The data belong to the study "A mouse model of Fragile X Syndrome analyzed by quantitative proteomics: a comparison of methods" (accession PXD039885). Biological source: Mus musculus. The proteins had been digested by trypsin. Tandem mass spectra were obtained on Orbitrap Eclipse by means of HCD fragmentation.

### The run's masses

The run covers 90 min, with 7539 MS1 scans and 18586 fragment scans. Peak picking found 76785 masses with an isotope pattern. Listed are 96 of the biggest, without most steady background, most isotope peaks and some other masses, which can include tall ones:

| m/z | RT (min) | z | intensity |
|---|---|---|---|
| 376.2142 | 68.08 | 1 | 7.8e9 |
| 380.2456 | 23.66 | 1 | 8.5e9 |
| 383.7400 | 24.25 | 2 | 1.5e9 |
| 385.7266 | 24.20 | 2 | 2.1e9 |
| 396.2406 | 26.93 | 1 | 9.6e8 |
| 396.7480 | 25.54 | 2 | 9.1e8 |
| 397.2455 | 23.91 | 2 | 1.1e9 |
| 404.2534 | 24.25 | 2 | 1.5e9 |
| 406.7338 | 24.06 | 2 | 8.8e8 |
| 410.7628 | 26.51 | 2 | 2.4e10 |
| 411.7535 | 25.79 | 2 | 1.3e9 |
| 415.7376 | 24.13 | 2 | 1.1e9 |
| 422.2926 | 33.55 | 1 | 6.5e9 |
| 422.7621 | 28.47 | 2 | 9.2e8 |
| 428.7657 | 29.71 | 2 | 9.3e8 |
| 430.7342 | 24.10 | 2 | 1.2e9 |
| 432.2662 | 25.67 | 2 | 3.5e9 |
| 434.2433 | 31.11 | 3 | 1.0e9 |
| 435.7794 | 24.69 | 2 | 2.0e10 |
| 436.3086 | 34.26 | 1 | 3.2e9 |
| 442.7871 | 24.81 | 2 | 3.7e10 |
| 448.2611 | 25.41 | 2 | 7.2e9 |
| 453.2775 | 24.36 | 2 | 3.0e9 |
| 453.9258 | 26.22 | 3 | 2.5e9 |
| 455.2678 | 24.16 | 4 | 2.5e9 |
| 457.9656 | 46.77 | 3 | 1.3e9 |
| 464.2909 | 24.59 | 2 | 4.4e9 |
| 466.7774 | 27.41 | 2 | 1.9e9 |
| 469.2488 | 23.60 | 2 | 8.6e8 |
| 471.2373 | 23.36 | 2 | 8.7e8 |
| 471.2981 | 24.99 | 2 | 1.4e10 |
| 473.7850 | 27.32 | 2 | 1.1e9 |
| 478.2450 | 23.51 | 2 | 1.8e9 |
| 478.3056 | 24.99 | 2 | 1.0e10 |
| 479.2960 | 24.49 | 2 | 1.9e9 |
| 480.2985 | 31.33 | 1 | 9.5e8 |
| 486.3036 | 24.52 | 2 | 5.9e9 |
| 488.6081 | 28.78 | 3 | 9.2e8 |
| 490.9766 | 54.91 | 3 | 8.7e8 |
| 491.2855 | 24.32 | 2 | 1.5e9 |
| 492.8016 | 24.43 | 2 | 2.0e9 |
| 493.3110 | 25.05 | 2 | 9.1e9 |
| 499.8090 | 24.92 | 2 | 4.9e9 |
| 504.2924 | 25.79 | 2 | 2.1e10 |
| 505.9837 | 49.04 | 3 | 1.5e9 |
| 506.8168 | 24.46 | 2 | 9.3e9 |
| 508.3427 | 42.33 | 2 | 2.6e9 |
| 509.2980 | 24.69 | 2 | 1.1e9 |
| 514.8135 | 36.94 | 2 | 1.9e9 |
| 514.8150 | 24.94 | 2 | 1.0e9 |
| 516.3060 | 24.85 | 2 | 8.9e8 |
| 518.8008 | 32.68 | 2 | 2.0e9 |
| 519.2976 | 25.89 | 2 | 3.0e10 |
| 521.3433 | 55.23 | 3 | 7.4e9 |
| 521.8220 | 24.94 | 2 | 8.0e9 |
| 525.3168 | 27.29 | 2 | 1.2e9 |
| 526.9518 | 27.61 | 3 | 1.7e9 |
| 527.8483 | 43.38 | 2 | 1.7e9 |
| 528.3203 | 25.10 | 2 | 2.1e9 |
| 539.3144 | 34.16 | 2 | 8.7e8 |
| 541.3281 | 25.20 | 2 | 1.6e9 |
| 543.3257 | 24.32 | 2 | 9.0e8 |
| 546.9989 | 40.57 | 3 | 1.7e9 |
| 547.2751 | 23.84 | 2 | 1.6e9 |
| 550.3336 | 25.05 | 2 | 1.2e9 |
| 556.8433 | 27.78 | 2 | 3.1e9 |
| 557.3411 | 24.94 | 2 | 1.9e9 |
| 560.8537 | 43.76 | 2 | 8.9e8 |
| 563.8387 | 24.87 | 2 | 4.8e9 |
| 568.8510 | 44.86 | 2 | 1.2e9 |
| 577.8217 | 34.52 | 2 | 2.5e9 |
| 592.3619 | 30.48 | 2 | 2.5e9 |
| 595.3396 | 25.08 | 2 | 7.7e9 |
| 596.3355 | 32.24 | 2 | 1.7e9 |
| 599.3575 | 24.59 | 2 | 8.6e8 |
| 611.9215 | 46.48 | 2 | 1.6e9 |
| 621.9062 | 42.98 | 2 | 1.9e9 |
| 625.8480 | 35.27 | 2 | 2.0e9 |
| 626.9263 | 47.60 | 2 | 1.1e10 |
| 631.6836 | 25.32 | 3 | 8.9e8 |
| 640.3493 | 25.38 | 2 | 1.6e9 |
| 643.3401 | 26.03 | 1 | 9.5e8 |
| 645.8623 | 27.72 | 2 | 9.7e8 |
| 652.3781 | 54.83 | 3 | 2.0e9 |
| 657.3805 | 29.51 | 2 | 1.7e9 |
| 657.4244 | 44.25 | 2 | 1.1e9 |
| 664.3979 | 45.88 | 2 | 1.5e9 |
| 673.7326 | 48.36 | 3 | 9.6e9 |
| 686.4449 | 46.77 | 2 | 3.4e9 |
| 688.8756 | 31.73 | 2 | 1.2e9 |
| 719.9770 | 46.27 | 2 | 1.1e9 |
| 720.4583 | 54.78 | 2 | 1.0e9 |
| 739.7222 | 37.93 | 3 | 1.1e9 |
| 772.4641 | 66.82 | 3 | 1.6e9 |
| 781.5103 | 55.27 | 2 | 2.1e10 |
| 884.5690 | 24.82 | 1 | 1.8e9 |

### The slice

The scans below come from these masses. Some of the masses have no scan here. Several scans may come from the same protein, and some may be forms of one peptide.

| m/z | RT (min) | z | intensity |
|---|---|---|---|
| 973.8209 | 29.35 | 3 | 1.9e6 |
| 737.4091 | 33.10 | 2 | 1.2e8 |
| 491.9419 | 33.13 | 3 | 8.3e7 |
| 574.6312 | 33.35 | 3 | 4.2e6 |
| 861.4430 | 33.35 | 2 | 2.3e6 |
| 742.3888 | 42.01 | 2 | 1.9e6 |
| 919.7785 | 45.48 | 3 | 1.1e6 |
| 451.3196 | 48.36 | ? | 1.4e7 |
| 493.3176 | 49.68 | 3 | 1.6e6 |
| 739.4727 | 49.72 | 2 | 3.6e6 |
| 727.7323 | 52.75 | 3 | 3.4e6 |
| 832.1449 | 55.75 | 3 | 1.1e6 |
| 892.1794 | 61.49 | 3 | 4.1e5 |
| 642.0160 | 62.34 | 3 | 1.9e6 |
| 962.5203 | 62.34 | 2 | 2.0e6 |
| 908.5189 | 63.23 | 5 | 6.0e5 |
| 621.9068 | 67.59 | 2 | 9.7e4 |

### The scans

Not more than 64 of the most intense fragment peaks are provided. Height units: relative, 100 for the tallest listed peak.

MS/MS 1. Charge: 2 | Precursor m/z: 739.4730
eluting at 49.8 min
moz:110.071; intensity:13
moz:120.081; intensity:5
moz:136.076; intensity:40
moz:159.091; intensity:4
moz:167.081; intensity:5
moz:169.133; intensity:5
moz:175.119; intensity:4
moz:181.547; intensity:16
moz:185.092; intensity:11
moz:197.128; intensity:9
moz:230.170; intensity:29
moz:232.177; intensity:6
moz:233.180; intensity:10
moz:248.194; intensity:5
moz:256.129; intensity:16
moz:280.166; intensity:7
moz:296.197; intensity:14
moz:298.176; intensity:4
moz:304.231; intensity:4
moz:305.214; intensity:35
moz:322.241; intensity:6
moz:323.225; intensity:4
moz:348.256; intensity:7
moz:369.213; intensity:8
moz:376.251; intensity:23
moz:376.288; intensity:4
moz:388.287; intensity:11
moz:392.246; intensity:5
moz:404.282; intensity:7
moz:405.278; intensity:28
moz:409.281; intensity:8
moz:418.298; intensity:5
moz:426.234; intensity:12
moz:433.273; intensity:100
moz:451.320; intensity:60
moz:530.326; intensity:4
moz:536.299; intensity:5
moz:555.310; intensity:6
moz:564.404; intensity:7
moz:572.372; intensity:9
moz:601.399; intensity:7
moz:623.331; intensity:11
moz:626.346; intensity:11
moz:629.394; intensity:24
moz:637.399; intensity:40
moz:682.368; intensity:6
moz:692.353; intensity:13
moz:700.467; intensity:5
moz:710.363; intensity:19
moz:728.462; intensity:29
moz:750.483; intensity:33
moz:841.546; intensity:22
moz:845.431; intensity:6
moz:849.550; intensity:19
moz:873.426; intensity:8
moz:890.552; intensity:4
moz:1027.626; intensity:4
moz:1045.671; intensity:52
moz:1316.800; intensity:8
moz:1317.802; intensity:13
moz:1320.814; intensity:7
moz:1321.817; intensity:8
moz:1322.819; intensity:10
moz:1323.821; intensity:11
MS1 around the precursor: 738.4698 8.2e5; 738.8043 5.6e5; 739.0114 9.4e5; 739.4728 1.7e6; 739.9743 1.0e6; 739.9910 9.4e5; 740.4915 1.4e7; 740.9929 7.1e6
Leading candidate: [TMTpro]-QPVVLWK[TMTpro] (99%)
From: General transcription factor 3C polypeptide 4 (Gtf3c4, Q8BMQ2)
Fragment annotation: 159.091 is immonium W, 169.133 is int. PV-28, 197.128 is int. PV, 296.197 is int. PVV, 305.214 is intact tag, 405.278 is a1, 409.281 is int. PVVL, 433.273 is b1, 451.320 is y1, 530.326 is b2, 601.399 is a3, 629.394 is b3, 637.399 is y2, 700.467 is a4, 728.462 is b4, 750.483 is y3, 841.546 is b5, 849.550 is y4, 1027.626 is b6, 1045.671 is y6

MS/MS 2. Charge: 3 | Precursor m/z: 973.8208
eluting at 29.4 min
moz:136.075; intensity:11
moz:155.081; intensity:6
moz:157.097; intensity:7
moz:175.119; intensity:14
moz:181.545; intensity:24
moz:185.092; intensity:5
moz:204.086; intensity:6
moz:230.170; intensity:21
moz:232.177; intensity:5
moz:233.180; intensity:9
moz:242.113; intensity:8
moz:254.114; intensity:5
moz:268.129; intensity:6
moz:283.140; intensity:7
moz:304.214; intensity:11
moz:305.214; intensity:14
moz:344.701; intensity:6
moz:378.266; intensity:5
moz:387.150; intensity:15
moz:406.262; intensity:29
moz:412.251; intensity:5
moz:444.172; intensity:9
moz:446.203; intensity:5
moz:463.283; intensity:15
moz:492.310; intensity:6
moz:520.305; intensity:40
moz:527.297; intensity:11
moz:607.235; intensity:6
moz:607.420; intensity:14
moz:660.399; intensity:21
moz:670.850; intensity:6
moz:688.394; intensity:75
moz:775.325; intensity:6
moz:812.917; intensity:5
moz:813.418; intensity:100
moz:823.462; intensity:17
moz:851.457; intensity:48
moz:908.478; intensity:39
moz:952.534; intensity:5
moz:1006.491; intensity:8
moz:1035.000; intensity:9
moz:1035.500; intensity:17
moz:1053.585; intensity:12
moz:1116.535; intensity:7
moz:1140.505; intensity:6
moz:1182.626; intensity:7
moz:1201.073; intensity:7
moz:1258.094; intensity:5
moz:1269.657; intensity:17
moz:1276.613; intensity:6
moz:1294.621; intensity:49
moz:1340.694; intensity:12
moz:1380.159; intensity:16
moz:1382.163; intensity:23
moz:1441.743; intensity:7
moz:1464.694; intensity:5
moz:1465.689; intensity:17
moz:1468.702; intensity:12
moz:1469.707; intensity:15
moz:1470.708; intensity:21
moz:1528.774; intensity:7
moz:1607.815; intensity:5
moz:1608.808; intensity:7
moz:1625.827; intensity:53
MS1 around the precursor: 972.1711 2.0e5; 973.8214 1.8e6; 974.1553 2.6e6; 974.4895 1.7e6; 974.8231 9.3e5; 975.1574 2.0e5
Leading candidate: [TMTpro]-TGGPAYGPSSDPSTASETESEK[TMTpro]R (99%)
From: RNA-binding protein FXR2 (Fxr2, Q9WVR4)
Fragment annotation: 136.075 is immonium Y, 155.081 is int. GP, 157.097 is int. PS-28, 175.119 is y1, 185.092 is int. PS, 242.113 is int. GPS, 283.140 is int. GGPA, 304.214 is y2^2+, 305.214 is intact tag, 378.266 is a1, 387.150 is int. PSSD, 406.262 is b1, 412.251 is y4^2+, 463.283 is b2, 492.310 is a3, 520.305 is b3, 527.297 is y6^2+, 607.420 is y2, 660.399 is a5, 670.850 is y9^2+, 688.394 is b5, 813.418 is y12^2+, 823.462 is a6, 851.457 is b6, 908.478 is b7, 952.534 is y5, 1006.491 is y16^2+, 1035.000 is y17^2+, 1035.500 is y17^2+ M+1, 1053.585 is y6, 1116.535 is y18^2+, 1182.626 is y7, 1269.657 is y8, 1276.613 is b11-18, 1294.621 is b11, 1340.694 is y9, 1441.743 is y10, 1528.774 is y11, 1607.815 is y12-18, 1608.808 is y12-17, 1625.827 is y12

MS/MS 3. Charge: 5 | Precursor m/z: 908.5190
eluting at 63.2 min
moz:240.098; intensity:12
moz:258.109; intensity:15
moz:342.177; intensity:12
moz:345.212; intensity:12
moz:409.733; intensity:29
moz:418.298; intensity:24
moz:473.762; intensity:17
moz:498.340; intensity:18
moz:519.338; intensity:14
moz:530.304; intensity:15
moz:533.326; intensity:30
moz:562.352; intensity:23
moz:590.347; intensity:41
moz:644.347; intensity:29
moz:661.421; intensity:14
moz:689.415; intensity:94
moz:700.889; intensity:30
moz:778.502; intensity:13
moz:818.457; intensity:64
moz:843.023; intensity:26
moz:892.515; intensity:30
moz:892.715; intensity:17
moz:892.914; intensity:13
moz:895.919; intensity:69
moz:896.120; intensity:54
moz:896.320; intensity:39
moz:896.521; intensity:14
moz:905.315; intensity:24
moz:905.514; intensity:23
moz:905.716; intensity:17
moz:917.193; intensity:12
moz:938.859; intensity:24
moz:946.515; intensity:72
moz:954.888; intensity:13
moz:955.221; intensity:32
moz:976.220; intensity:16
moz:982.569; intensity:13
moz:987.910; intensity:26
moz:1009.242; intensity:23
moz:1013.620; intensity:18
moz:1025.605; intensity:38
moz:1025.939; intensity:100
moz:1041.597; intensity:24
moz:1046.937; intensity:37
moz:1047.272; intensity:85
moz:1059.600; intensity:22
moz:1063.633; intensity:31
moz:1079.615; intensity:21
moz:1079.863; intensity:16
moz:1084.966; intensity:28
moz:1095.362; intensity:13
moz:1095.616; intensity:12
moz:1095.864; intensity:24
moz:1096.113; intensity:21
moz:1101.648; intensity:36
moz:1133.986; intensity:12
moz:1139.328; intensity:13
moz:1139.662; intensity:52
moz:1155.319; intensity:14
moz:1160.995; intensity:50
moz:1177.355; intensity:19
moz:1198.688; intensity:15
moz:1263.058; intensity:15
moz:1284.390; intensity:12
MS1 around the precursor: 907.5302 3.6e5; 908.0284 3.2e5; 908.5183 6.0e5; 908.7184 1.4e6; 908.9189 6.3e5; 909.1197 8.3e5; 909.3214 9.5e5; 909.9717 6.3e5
Leading candidate: [TMTpro]-IDGVEQLNNILVIGM[Oxidation]TNRPDLIDEALLRPGRLEVK[TMTpro] (90%)
From: Vesicle-fusing ATPase (Nsf, P46460)
Fragment annotation: 342.177 is int. LNN, 418.298 is b1, 519.338 is y11^3+, 533.326 is b2, 562.352 is y12^3+, 590.347 is b3, 661.421 is y3-18, 689.415 is b4, 778.502 is y11^2+, 818.457 is b5, 843.023 is y12^2+, 946.515 is b6, 976.220 is y23^3+, 1009.242 is y24^3+, 1013.620 is y15^2+, 1041.597 is b7-18, 1046.937 is y25^3+, 1047.272 is y25^3+ M+1, 1059.600 is b7

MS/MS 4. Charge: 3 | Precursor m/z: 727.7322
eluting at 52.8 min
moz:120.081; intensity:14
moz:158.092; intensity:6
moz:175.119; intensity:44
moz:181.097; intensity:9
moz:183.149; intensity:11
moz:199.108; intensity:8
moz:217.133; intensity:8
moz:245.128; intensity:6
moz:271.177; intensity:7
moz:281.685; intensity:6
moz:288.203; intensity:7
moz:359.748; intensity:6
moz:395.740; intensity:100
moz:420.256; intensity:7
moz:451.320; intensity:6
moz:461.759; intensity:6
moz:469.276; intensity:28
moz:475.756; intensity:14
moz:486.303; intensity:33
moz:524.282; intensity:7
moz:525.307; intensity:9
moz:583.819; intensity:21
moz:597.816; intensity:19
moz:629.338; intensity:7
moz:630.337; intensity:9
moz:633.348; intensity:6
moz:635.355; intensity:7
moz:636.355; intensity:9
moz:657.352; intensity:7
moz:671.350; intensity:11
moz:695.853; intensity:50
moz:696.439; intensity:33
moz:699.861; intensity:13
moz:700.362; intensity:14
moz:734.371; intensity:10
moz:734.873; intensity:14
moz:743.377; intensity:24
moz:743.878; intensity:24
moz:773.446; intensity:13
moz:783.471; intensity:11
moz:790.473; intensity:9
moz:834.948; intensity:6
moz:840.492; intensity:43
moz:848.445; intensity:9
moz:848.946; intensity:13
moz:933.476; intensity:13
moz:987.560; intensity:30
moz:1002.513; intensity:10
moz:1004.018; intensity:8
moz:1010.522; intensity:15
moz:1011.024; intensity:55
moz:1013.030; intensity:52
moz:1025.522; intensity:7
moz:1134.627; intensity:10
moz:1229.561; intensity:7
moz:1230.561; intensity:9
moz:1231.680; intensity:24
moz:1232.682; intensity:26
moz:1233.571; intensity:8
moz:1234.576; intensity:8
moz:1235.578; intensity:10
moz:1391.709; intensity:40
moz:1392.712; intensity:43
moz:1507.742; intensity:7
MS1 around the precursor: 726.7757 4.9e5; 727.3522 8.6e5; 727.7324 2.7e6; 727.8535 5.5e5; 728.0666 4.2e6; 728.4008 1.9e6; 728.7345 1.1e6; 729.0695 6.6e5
Leading candidate: [TMTpro]-TRLDC[Carbamidomethyl]PFFGSPIPTLR (99%)
From: Neurofascin (Nfasc, Q810U3)
Fragment annotation: 120.081 is immonium F, 158.092 is y1-17, 175.119 is y1, 181.097 is int. PT-18, 199.108 is int. PT, 217.133 is int. PF-28, 245.128 is int. PF, 271.177 is y2-17, 281.685 is b2^2+, 288.203 is y2, 395.740 is b4^2+, 469.276 is y4-17, 475.756 is b5^2+, 486.303 is y4, 524.282 is b6^2+, 597.816 is b7^2+, 671.350 is b8^2+, 696.439 is y6, 699.861 is b9^2+, 700.362 is b9^2+ M+1, 734.371 is b10-18^2+, 734.873 is b10-18^2+ M+1, 743.377 is b10^2+, 743.878 is b10^2+ M+1, 773.446 is b4-17, 783.471 is y7, 790.473 is b4, 840.492 is y8, 848.445 is b12^2+, 848.946 is b12^2+ M+1, 933.476 is b5-17, 987.560 is y9, 1134.627 is y10, 1231.680 is y11, 1232.682 is y11 M+1, 1391.709 is y12, 1392.712 is y12 M+1

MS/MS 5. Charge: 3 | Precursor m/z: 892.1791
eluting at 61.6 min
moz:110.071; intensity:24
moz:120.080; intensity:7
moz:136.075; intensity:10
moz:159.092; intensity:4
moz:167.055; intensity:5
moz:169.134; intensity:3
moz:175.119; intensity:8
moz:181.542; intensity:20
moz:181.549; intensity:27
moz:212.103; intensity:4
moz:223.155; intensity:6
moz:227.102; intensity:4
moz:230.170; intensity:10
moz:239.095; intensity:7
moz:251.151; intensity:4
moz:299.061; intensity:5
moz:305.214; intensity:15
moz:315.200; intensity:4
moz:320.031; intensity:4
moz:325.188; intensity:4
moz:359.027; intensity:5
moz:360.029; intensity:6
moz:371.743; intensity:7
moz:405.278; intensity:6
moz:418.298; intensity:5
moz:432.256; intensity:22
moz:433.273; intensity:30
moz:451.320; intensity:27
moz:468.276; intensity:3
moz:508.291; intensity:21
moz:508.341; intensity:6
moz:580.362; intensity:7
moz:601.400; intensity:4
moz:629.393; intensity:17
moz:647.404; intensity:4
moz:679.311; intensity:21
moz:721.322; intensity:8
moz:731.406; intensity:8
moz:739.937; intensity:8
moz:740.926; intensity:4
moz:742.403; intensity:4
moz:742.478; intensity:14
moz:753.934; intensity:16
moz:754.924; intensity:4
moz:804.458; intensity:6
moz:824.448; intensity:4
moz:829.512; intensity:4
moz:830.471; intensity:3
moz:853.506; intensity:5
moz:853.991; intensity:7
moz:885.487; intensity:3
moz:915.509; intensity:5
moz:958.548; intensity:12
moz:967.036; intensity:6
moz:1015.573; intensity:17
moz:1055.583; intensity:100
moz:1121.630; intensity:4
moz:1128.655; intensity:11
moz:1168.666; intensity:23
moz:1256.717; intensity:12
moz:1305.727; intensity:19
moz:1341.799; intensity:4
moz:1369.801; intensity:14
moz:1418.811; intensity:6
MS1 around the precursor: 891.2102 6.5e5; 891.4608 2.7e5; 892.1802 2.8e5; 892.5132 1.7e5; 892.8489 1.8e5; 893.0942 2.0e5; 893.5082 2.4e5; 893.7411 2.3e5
Leading candidate: [TMTpro]-QPVLSEGLQLHLPQVLADAVSR (99%)
From: Double-stranded RNA-specific editase 1 (Adarb1, Q91ZS8)
Fragment annotation: 110.071 is immonium H, 175.119 is y1, 223.155 is int. LH-28, 251.151 is int. LH, 305.214 is intact tag, 325.188 is int. PQV, 405.278 is a1, 432.256 is y4, 433.273 is b1, 601.400 is a3, 629.393 is b3, 731.406 is y7, 742.478 is b4, 753.934 is b11^2+, 829.512 is b5, 830.471 is y8, 958.548 is b6, 967.036 is y18^2+, 1015.573 is b7, 1055.583 is y10, 1121.630 is y21^2+, 1128.655 is b8, 1168.666 is y11, 1256.717 is b9, 1305.727 is y12, 1341.799 is a10, 1369.801 is b10, 1418.811 is y13

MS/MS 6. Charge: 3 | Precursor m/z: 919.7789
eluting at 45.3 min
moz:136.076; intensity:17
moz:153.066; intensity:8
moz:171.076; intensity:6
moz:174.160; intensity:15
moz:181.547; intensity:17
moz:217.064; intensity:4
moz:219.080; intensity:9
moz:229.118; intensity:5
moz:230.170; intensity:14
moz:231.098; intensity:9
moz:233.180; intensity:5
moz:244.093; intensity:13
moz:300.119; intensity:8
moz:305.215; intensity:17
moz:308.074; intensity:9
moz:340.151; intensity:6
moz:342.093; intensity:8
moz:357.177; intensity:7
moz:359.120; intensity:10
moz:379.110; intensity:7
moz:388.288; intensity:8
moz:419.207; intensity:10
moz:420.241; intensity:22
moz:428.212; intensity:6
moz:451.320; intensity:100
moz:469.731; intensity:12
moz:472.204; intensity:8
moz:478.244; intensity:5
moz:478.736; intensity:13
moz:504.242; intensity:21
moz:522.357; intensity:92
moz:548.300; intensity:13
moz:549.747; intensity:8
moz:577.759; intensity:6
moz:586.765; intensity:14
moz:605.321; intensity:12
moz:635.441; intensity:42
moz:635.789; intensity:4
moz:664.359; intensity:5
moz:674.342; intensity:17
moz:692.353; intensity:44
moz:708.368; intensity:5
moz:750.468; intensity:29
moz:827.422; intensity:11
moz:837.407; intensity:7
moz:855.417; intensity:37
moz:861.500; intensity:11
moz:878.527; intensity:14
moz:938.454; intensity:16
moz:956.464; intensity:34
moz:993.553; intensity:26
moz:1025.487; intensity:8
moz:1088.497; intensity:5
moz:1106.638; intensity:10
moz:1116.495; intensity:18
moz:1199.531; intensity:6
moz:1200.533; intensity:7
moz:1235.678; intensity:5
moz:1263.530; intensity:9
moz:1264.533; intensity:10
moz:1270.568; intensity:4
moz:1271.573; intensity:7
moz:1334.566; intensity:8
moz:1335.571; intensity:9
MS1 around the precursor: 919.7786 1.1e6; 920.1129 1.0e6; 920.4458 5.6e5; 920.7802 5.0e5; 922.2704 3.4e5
Leading candidate: [TMTpro]-DQGSYTC[Carbamidomethyl]M[Oxidation]ASTELDQDLAK[TMTpro] (99%)
From: Neurofascin (Nfasc, Q810U3)
Fragment annotation: 136.076 is immonium Y, 219.080 is int. M[Oxidation]A, 229.118 is int. LD, 231.098 is int. TE, 244.093 is int. DQ, 305.215 is intact tag, 308.074 is int. C[Carbamidomethyl]M[Oxidation], 357.177 is int. LDQ, 359.120 is int. DQD, 379.110 is int. C[Carbamidomethyl]M[Oxidation]A, 420.241 is b1, 428.212 is int. QDLA, 451.320 is y1, 472.204 is int. LDQD, 522.357 is y2, 548.300 is b2, 605.321 is b3, 635.441 is y3, 664.359 is a4, 674.342 is b4-18, 692.353 is b4, 750.468 is y4, 827.422 is a5, 837.407 is b5-18, 855.417 is b5, 861.500 is y5-17, 878.527 is y5, 938.454 is b6-18, 956.464 is b6, 993.553 is y6, 1088.497 is a7, 1106.638 is y7, 1116.495 is b7, 1199.531 is b8-64, 1200.533 is b8-64 M+1, 1235.678 is y8, 1263.530 is b8, 1264.533 is b8 M+1, 1270.568 is b9-64, 1271.573 is b9-64 M+1, 1334.566 is b9, 1335.571 is b9 M+1

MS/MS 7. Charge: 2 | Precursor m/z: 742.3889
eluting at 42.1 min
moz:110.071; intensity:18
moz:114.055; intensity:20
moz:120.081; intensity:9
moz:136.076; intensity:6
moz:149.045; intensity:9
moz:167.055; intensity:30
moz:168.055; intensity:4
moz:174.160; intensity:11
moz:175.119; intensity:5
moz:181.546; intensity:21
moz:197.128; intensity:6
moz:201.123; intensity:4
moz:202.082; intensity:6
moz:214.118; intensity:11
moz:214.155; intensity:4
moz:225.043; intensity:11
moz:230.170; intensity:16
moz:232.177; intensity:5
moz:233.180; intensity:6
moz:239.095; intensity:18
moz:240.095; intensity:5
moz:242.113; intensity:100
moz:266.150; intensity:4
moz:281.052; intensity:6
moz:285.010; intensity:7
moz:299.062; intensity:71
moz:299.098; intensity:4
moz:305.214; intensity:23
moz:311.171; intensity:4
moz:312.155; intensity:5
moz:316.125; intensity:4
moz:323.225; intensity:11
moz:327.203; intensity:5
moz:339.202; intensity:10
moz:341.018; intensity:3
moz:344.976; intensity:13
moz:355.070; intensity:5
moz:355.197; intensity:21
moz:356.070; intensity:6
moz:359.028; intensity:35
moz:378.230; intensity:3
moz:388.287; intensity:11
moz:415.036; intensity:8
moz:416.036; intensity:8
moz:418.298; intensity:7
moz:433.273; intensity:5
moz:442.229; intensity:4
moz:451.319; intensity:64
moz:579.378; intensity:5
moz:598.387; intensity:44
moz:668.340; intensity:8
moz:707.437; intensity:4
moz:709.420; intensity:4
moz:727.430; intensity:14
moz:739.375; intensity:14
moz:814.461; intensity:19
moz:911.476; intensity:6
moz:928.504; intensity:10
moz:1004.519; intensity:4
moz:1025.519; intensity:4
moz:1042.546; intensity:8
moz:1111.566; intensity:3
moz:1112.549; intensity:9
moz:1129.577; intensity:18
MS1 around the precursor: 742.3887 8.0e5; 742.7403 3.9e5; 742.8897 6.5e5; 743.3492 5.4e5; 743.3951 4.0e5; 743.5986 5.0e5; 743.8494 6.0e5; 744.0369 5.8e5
Leading candidate: [Acetyl]-AQISNNSEFK[TMTpro] (99%)
From: Phosphatidylinositol 4-phosphate 3-kinase C2 domain-containing subunit alpha (Pik3c2a, Q61194)
Fragment annotation: 114.055 is b1, 120.081 is immonium F, 201.123 is int. IS, 202.082 is int. SN, 214.118 is a2, 242.113 is b2, 305.214 is intact tag, 316.125 is int. SNN, 327.203 is a3, 355.197 is b3, 442.229 is b4, 451.319 is y1, 598.387 is y2, 709.420 is y3-18, 727.430 is y3, 814.461 is y4, 911.476 is y5-17, 928.504 is y5, 1025.519 is y6-17, 1042.546 is y6, 1111.566 is y7-18, 1112.549 is y7-17, 1129.577 is y7

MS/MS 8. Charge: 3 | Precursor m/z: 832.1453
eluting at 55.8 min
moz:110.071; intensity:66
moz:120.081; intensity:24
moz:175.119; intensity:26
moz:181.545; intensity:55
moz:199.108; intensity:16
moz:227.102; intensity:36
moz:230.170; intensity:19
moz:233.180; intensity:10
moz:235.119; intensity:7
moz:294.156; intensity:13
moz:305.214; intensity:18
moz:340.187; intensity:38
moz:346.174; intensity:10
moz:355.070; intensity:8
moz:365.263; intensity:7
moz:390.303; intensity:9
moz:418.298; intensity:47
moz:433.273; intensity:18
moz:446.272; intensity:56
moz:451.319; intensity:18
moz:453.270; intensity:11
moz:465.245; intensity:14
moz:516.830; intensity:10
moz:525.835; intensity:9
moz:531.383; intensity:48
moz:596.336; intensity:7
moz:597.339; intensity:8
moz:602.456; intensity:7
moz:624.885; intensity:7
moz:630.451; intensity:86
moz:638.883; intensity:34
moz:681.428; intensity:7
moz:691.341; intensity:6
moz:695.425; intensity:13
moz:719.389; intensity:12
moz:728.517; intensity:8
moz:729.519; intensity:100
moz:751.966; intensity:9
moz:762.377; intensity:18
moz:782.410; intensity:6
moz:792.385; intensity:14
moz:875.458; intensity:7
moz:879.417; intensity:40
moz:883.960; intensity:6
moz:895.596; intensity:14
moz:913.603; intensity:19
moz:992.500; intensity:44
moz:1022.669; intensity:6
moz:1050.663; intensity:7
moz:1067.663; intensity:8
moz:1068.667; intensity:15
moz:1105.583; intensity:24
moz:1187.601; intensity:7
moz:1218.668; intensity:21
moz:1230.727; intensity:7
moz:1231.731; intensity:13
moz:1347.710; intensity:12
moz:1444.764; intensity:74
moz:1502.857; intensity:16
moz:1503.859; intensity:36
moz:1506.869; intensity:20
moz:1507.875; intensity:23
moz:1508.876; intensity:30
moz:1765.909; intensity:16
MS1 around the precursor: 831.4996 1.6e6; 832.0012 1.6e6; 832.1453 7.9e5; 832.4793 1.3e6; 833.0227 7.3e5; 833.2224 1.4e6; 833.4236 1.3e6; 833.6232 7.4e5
Leading candidate: [TMTpro]-ILVVPSHPELLLSSSGDGTLR (99%)
From: tRNA (guanine-N(7)-)-methyltransferase non-catalytic subunit WDR4 (Wdr4, Q9EP82)
Fragment annotation: 110.071 is immonium H, 175.119 is y1, 199.108 is int. PE-28, 227.102 is int. PE, 235.119 is int. HP, 305.214 is intact tag, 340.187 is int. PEL, 390.303 is a1, 418.298 is b1, 446.272 is y4, 453.270 is int. PELL, 516.830 is b7-18^2+, 525.835 is b7^2+, 531.383 is b2, 602.456 is a3, 630.451 is b3, 638.883 is b9^2+, 695.425 is b10^2+, 729.519 is b4, 751.966 is b11^2+, 782.410 is y15-18^2+, 792.385 is y8, 879.417 is y9, 895.596 is b6-18, 913.603 is b6, 992.500 is y10, 1022.669 is a7, 1050.663 is b7, 1105.583 is y11, 1218.668 is y12, 1347.710 is y13, 1444.764 is y14, 1765.909 is y17

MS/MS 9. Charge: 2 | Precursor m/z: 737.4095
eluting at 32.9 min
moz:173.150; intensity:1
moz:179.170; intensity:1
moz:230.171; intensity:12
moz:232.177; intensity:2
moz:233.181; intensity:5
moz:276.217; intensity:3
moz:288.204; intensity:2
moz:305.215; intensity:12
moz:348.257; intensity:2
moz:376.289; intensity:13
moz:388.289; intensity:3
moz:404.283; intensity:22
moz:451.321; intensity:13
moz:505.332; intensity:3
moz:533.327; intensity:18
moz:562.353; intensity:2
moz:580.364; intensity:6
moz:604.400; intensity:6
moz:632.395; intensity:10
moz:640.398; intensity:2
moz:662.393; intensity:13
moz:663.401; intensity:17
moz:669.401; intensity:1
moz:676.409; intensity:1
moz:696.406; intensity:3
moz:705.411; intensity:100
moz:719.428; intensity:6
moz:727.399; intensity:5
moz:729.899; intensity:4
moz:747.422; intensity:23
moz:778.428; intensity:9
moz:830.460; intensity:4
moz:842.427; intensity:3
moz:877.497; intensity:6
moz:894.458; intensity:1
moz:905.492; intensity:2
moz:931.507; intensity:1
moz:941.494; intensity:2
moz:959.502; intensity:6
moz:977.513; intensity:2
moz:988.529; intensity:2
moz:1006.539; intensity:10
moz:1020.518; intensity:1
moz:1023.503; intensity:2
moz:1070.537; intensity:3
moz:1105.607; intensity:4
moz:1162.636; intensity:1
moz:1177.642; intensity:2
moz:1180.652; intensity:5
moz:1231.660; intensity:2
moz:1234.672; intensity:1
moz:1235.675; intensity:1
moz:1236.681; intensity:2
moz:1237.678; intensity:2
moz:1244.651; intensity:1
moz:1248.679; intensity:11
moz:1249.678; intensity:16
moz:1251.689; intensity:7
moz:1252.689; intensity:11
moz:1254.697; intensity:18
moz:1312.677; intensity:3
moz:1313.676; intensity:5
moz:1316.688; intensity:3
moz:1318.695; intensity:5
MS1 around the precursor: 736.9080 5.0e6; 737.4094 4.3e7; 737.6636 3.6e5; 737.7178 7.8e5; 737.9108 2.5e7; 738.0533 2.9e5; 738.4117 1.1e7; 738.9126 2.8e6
Leading candidate: [TMTpro]-VEVDM[Oxidation]EK[TMTpro] (99%)
From: Vesicle-fusing ATPase (Nsf, P46460) (or a close relative)
Fragment annotation: 305.215 is intact tag, 376.289 is a1, 404.283 is b1, 451.321 is y1, 505.332 is a2, 533.327 is b2, 562.353 is y2-18, 580.364 is y2, 604.400 is a3, 632.395 is b3, 663.401 is y3-64, 705.411 is prec-64^2+, 719.428 is a4, 727.399 is y3, 747.422 is b4, 778.428 is y4-64, 830.460 is b5-64, 842.427 is y4, 877.497 is y5-64, 894.458 is b5, 941.494 is y5, 959.502 is b6-64, 1006.539 is y6-64, 1023.503 is b6, 1070.537 is y6

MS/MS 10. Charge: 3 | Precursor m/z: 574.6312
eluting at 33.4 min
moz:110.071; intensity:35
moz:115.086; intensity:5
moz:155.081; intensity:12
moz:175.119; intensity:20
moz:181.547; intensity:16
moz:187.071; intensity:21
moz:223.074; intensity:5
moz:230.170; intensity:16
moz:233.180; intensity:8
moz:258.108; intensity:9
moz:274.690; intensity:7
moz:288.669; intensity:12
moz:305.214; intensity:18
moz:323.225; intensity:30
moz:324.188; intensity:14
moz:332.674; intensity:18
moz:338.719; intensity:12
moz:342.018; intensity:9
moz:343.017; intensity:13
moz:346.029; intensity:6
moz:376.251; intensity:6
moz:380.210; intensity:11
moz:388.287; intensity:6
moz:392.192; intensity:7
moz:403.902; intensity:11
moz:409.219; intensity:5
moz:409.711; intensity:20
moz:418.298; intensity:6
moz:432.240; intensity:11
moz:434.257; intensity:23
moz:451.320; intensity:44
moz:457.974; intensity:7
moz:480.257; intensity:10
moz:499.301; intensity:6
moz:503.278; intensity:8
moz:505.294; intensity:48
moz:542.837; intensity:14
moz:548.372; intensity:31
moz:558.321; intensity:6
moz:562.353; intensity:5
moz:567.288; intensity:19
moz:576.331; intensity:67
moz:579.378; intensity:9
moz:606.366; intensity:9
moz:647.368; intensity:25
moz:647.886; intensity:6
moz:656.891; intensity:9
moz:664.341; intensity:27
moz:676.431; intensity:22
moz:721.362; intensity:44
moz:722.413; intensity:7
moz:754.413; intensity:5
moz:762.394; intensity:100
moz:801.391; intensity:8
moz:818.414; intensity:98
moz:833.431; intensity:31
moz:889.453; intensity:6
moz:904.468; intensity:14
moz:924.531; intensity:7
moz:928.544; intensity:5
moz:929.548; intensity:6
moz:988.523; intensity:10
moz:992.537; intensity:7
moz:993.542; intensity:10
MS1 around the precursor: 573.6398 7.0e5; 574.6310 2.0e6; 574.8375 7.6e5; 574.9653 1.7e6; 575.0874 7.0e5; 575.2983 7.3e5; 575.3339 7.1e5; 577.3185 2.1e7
Leading candidate: [TMTpro]-EAAADAAPGPSASFR (99%)
From: General transcription factor 3C polypeptide 4 (Gtf3c4, Q8BMQ2)
Fragment annotation: 155.081 is int. PG, 175.119 is y1, 187.071 is int. AD, 258.108 is int. AAD, 305.214 is intact tag, 332.674 is y6^2+, 392.192 is y3-17, 409.219 is y3, 409.711 is y8^2+, 434.257 is b1, 480.257 is y4, 505.294 is b2, 558.321 is b3-18, 567.288 is y5, 576.331 is b3, 647.368 is b4, 664.341 is y6, 721.362 is y7, 762.394 is b5, 801.391 is y8-17, 818.414 is y8, 833.431 is b6, 889.453 is y9, 904.468 is b7

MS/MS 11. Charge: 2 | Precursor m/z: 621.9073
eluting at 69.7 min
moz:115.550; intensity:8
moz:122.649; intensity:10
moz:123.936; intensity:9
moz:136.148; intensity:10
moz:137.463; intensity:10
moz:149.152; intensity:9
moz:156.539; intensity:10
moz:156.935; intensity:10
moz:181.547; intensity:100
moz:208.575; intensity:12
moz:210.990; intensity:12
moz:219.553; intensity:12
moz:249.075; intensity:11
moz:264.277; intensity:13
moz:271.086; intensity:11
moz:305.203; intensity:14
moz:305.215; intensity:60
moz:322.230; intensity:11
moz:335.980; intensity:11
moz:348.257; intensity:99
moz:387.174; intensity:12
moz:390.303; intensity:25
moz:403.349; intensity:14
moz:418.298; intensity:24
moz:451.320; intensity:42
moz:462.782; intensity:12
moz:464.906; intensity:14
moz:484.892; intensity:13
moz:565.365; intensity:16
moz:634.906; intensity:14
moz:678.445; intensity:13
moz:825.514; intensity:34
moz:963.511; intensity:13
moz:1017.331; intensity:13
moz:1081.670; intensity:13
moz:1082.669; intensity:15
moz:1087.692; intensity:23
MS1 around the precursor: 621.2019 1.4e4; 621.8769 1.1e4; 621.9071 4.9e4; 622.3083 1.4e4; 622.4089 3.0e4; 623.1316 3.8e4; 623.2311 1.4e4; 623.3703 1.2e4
Leading candidate: not identified

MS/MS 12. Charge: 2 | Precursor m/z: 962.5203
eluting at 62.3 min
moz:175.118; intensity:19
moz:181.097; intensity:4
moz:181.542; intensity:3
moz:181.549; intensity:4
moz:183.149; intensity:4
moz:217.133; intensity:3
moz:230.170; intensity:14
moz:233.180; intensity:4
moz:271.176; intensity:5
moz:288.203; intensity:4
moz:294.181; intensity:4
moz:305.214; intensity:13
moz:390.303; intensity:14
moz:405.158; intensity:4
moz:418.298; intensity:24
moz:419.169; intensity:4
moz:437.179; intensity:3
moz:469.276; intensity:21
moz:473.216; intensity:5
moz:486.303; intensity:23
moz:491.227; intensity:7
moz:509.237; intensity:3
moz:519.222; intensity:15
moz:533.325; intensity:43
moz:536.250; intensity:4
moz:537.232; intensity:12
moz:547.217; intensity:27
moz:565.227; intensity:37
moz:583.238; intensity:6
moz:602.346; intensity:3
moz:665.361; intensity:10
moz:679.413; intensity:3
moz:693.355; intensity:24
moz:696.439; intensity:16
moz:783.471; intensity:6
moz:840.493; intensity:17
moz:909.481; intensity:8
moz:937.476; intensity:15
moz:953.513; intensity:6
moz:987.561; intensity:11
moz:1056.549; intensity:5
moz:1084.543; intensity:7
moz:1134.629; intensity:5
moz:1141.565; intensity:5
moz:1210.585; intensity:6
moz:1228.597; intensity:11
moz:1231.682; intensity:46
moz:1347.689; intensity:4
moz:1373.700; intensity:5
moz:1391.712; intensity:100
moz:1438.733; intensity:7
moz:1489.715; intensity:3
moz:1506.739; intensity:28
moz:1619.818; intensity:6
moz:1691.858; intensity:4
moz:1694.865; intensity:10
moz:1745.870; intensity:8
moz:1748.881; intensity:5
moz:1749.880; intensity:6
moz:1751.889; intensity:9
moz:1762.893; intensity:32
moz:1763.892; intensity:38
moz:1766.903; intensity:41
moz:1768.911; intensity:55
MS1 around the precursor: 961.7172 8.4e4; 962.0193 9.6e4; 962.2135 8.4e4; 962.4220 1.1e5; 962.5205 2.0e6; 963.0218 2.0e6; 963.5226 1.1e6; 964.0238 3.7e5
Relative to scan 4, the neutral mass is about 257.15 Da lighter. Recurring here: that scan's y4, y6, y7, y8, y9, y10, y11 and y12. Shifted by that mass: that scan's b4 to 533.325 (b2 here).
Leading candidate: [TMTpro]-LDC[Carbamidomethyl]PFFGSPIPTLR (99%)
From: Neurofascin (Nfasc, Q810U3)
Fragment annotation: 175.118 is y1, 271.176 is y2-17, 288.203 is y2, 305.214 is intact tag, 390.303 is a1, 405.158 is int. C[Carbamidomethyl]PF, 418.298 is b1, 469.276 is y4-17, 486.303 is y4, 533.325 is b2, 536.250 is int. PFFGS, 665.361 is a3, 679.413 is y6-17, 693.355 is b3, 696.439 is y6, 783.471 is y7, 840.493 is y8, 909.481 is a5, 937.476 is b5, 953.513 is prec-18^2+, 987.561 is y9, 1056.549 is a6, 1084.543 is b6, 1134.629 is y10, 1141.565 is b7, 1210.585 is b8-18, 1228.597 is b8, 1231.682 is y11, 1373.700 is y12-18, 1391.712 is y12, 1438.733 is b10, 1489.715 is y13-17, 1506.739 is y13

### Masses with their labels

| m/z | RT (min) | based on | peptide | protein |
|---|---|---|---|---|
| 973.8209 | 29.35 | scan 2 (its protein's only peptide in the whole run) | [TMTpro]-TGGPAYGPSSDPSTASETESEK[TMTpro]R | Fxr2 (rests on one peptide) |
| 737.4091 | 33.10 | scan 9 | [TMTpro]-VEVDM[Oxidation]EK[TMTpro] | Nsf (or a close relative) |
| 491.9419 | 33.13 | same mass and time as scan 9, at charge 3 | [TMTpro]-VEVDM[Oxidation]EK[TMTpro] | Nsf (or a close relative) |
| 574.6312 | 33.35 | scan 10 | [TMTpro]-EAAADAAPGPSASFR | Gtf3c4 |
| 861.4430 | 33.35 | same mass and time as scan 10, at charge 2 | [TMTpro]-EAAADAAPGPSASFR | Gtf3c4 |
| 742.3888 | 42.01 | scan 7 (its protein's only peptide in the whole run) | [Acetyl]-AQISNNSEFK[TMTpro] | Pik3c2a (rests on one peptide) |
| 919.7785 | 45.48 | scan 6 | [TMTpro]-DQGSYTC[Carbamidomethyl]M[Oxidation]ASTELDQDLAK[TMTpro] | Nfasc |
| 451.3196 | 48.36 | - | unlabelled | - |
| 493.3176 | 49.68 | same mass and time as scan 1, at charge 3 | [TMTpro]-QPVVLWK[TMTpro] | Gtf3c4 |
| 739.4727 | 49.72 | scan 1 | [TMTpro]-QPVVLWK[TMTpro] | Gtf3c4 |
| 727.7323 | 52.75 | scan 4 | [TMTpro]-TRLDC[Carbamidomethyl]PFFGSPIPTLR | Nfasc |
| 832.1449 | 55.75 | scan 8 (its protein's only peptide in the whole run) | [TMTpro]-ILVVPSHPELLLSSSGDGTLR | Wdr4 (rests on one peptide) |
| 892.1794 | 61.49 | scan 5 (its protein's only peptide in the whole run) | [TMTpro]-QPVLSEGLQLHLPQVLADAVSR | Adarb1 (rests on one peptide) |
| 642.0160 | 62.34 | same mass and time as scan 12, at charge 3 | [TMTpro]-LDC[Carbamidomethyl]PFFGSPIPTLR | Nfasc |
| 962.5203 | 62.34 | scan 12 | [TMTpro]-LDC[Carbamidomethyl]PFFGSPIPTLR | Nfasc |
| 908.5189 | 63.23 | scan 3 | [TMTpro]-IDGVEQLNNILVIGM[Oxidation]TNRPDLIDEALLRPGRLEVK[TMTpro] | Nsf |
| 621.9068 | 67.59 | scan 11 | unlabelled | - |

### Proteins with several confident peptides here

- Scans 1 and 10: 2 peptides of General transcription factor 3C polypeptide 4 (Gtf3c4, Q8BMQ2). These scans cover residues 30-44 and 354-360 of its 817 residues.
- Scans 3 and 9: 2 peptides of Vesicle-fusing ATPase (Nsf, P46460). These scans cover residues 358-392 and 463-469 of its 744 residues. 1 of the peptides could also come from a close relative.
- Scans 4, 6 and 12: 3 peptides of Neurofascin (Nfasc, Q810U3). These scans cover residues 448-463 and 586-604 of its 1240 residues.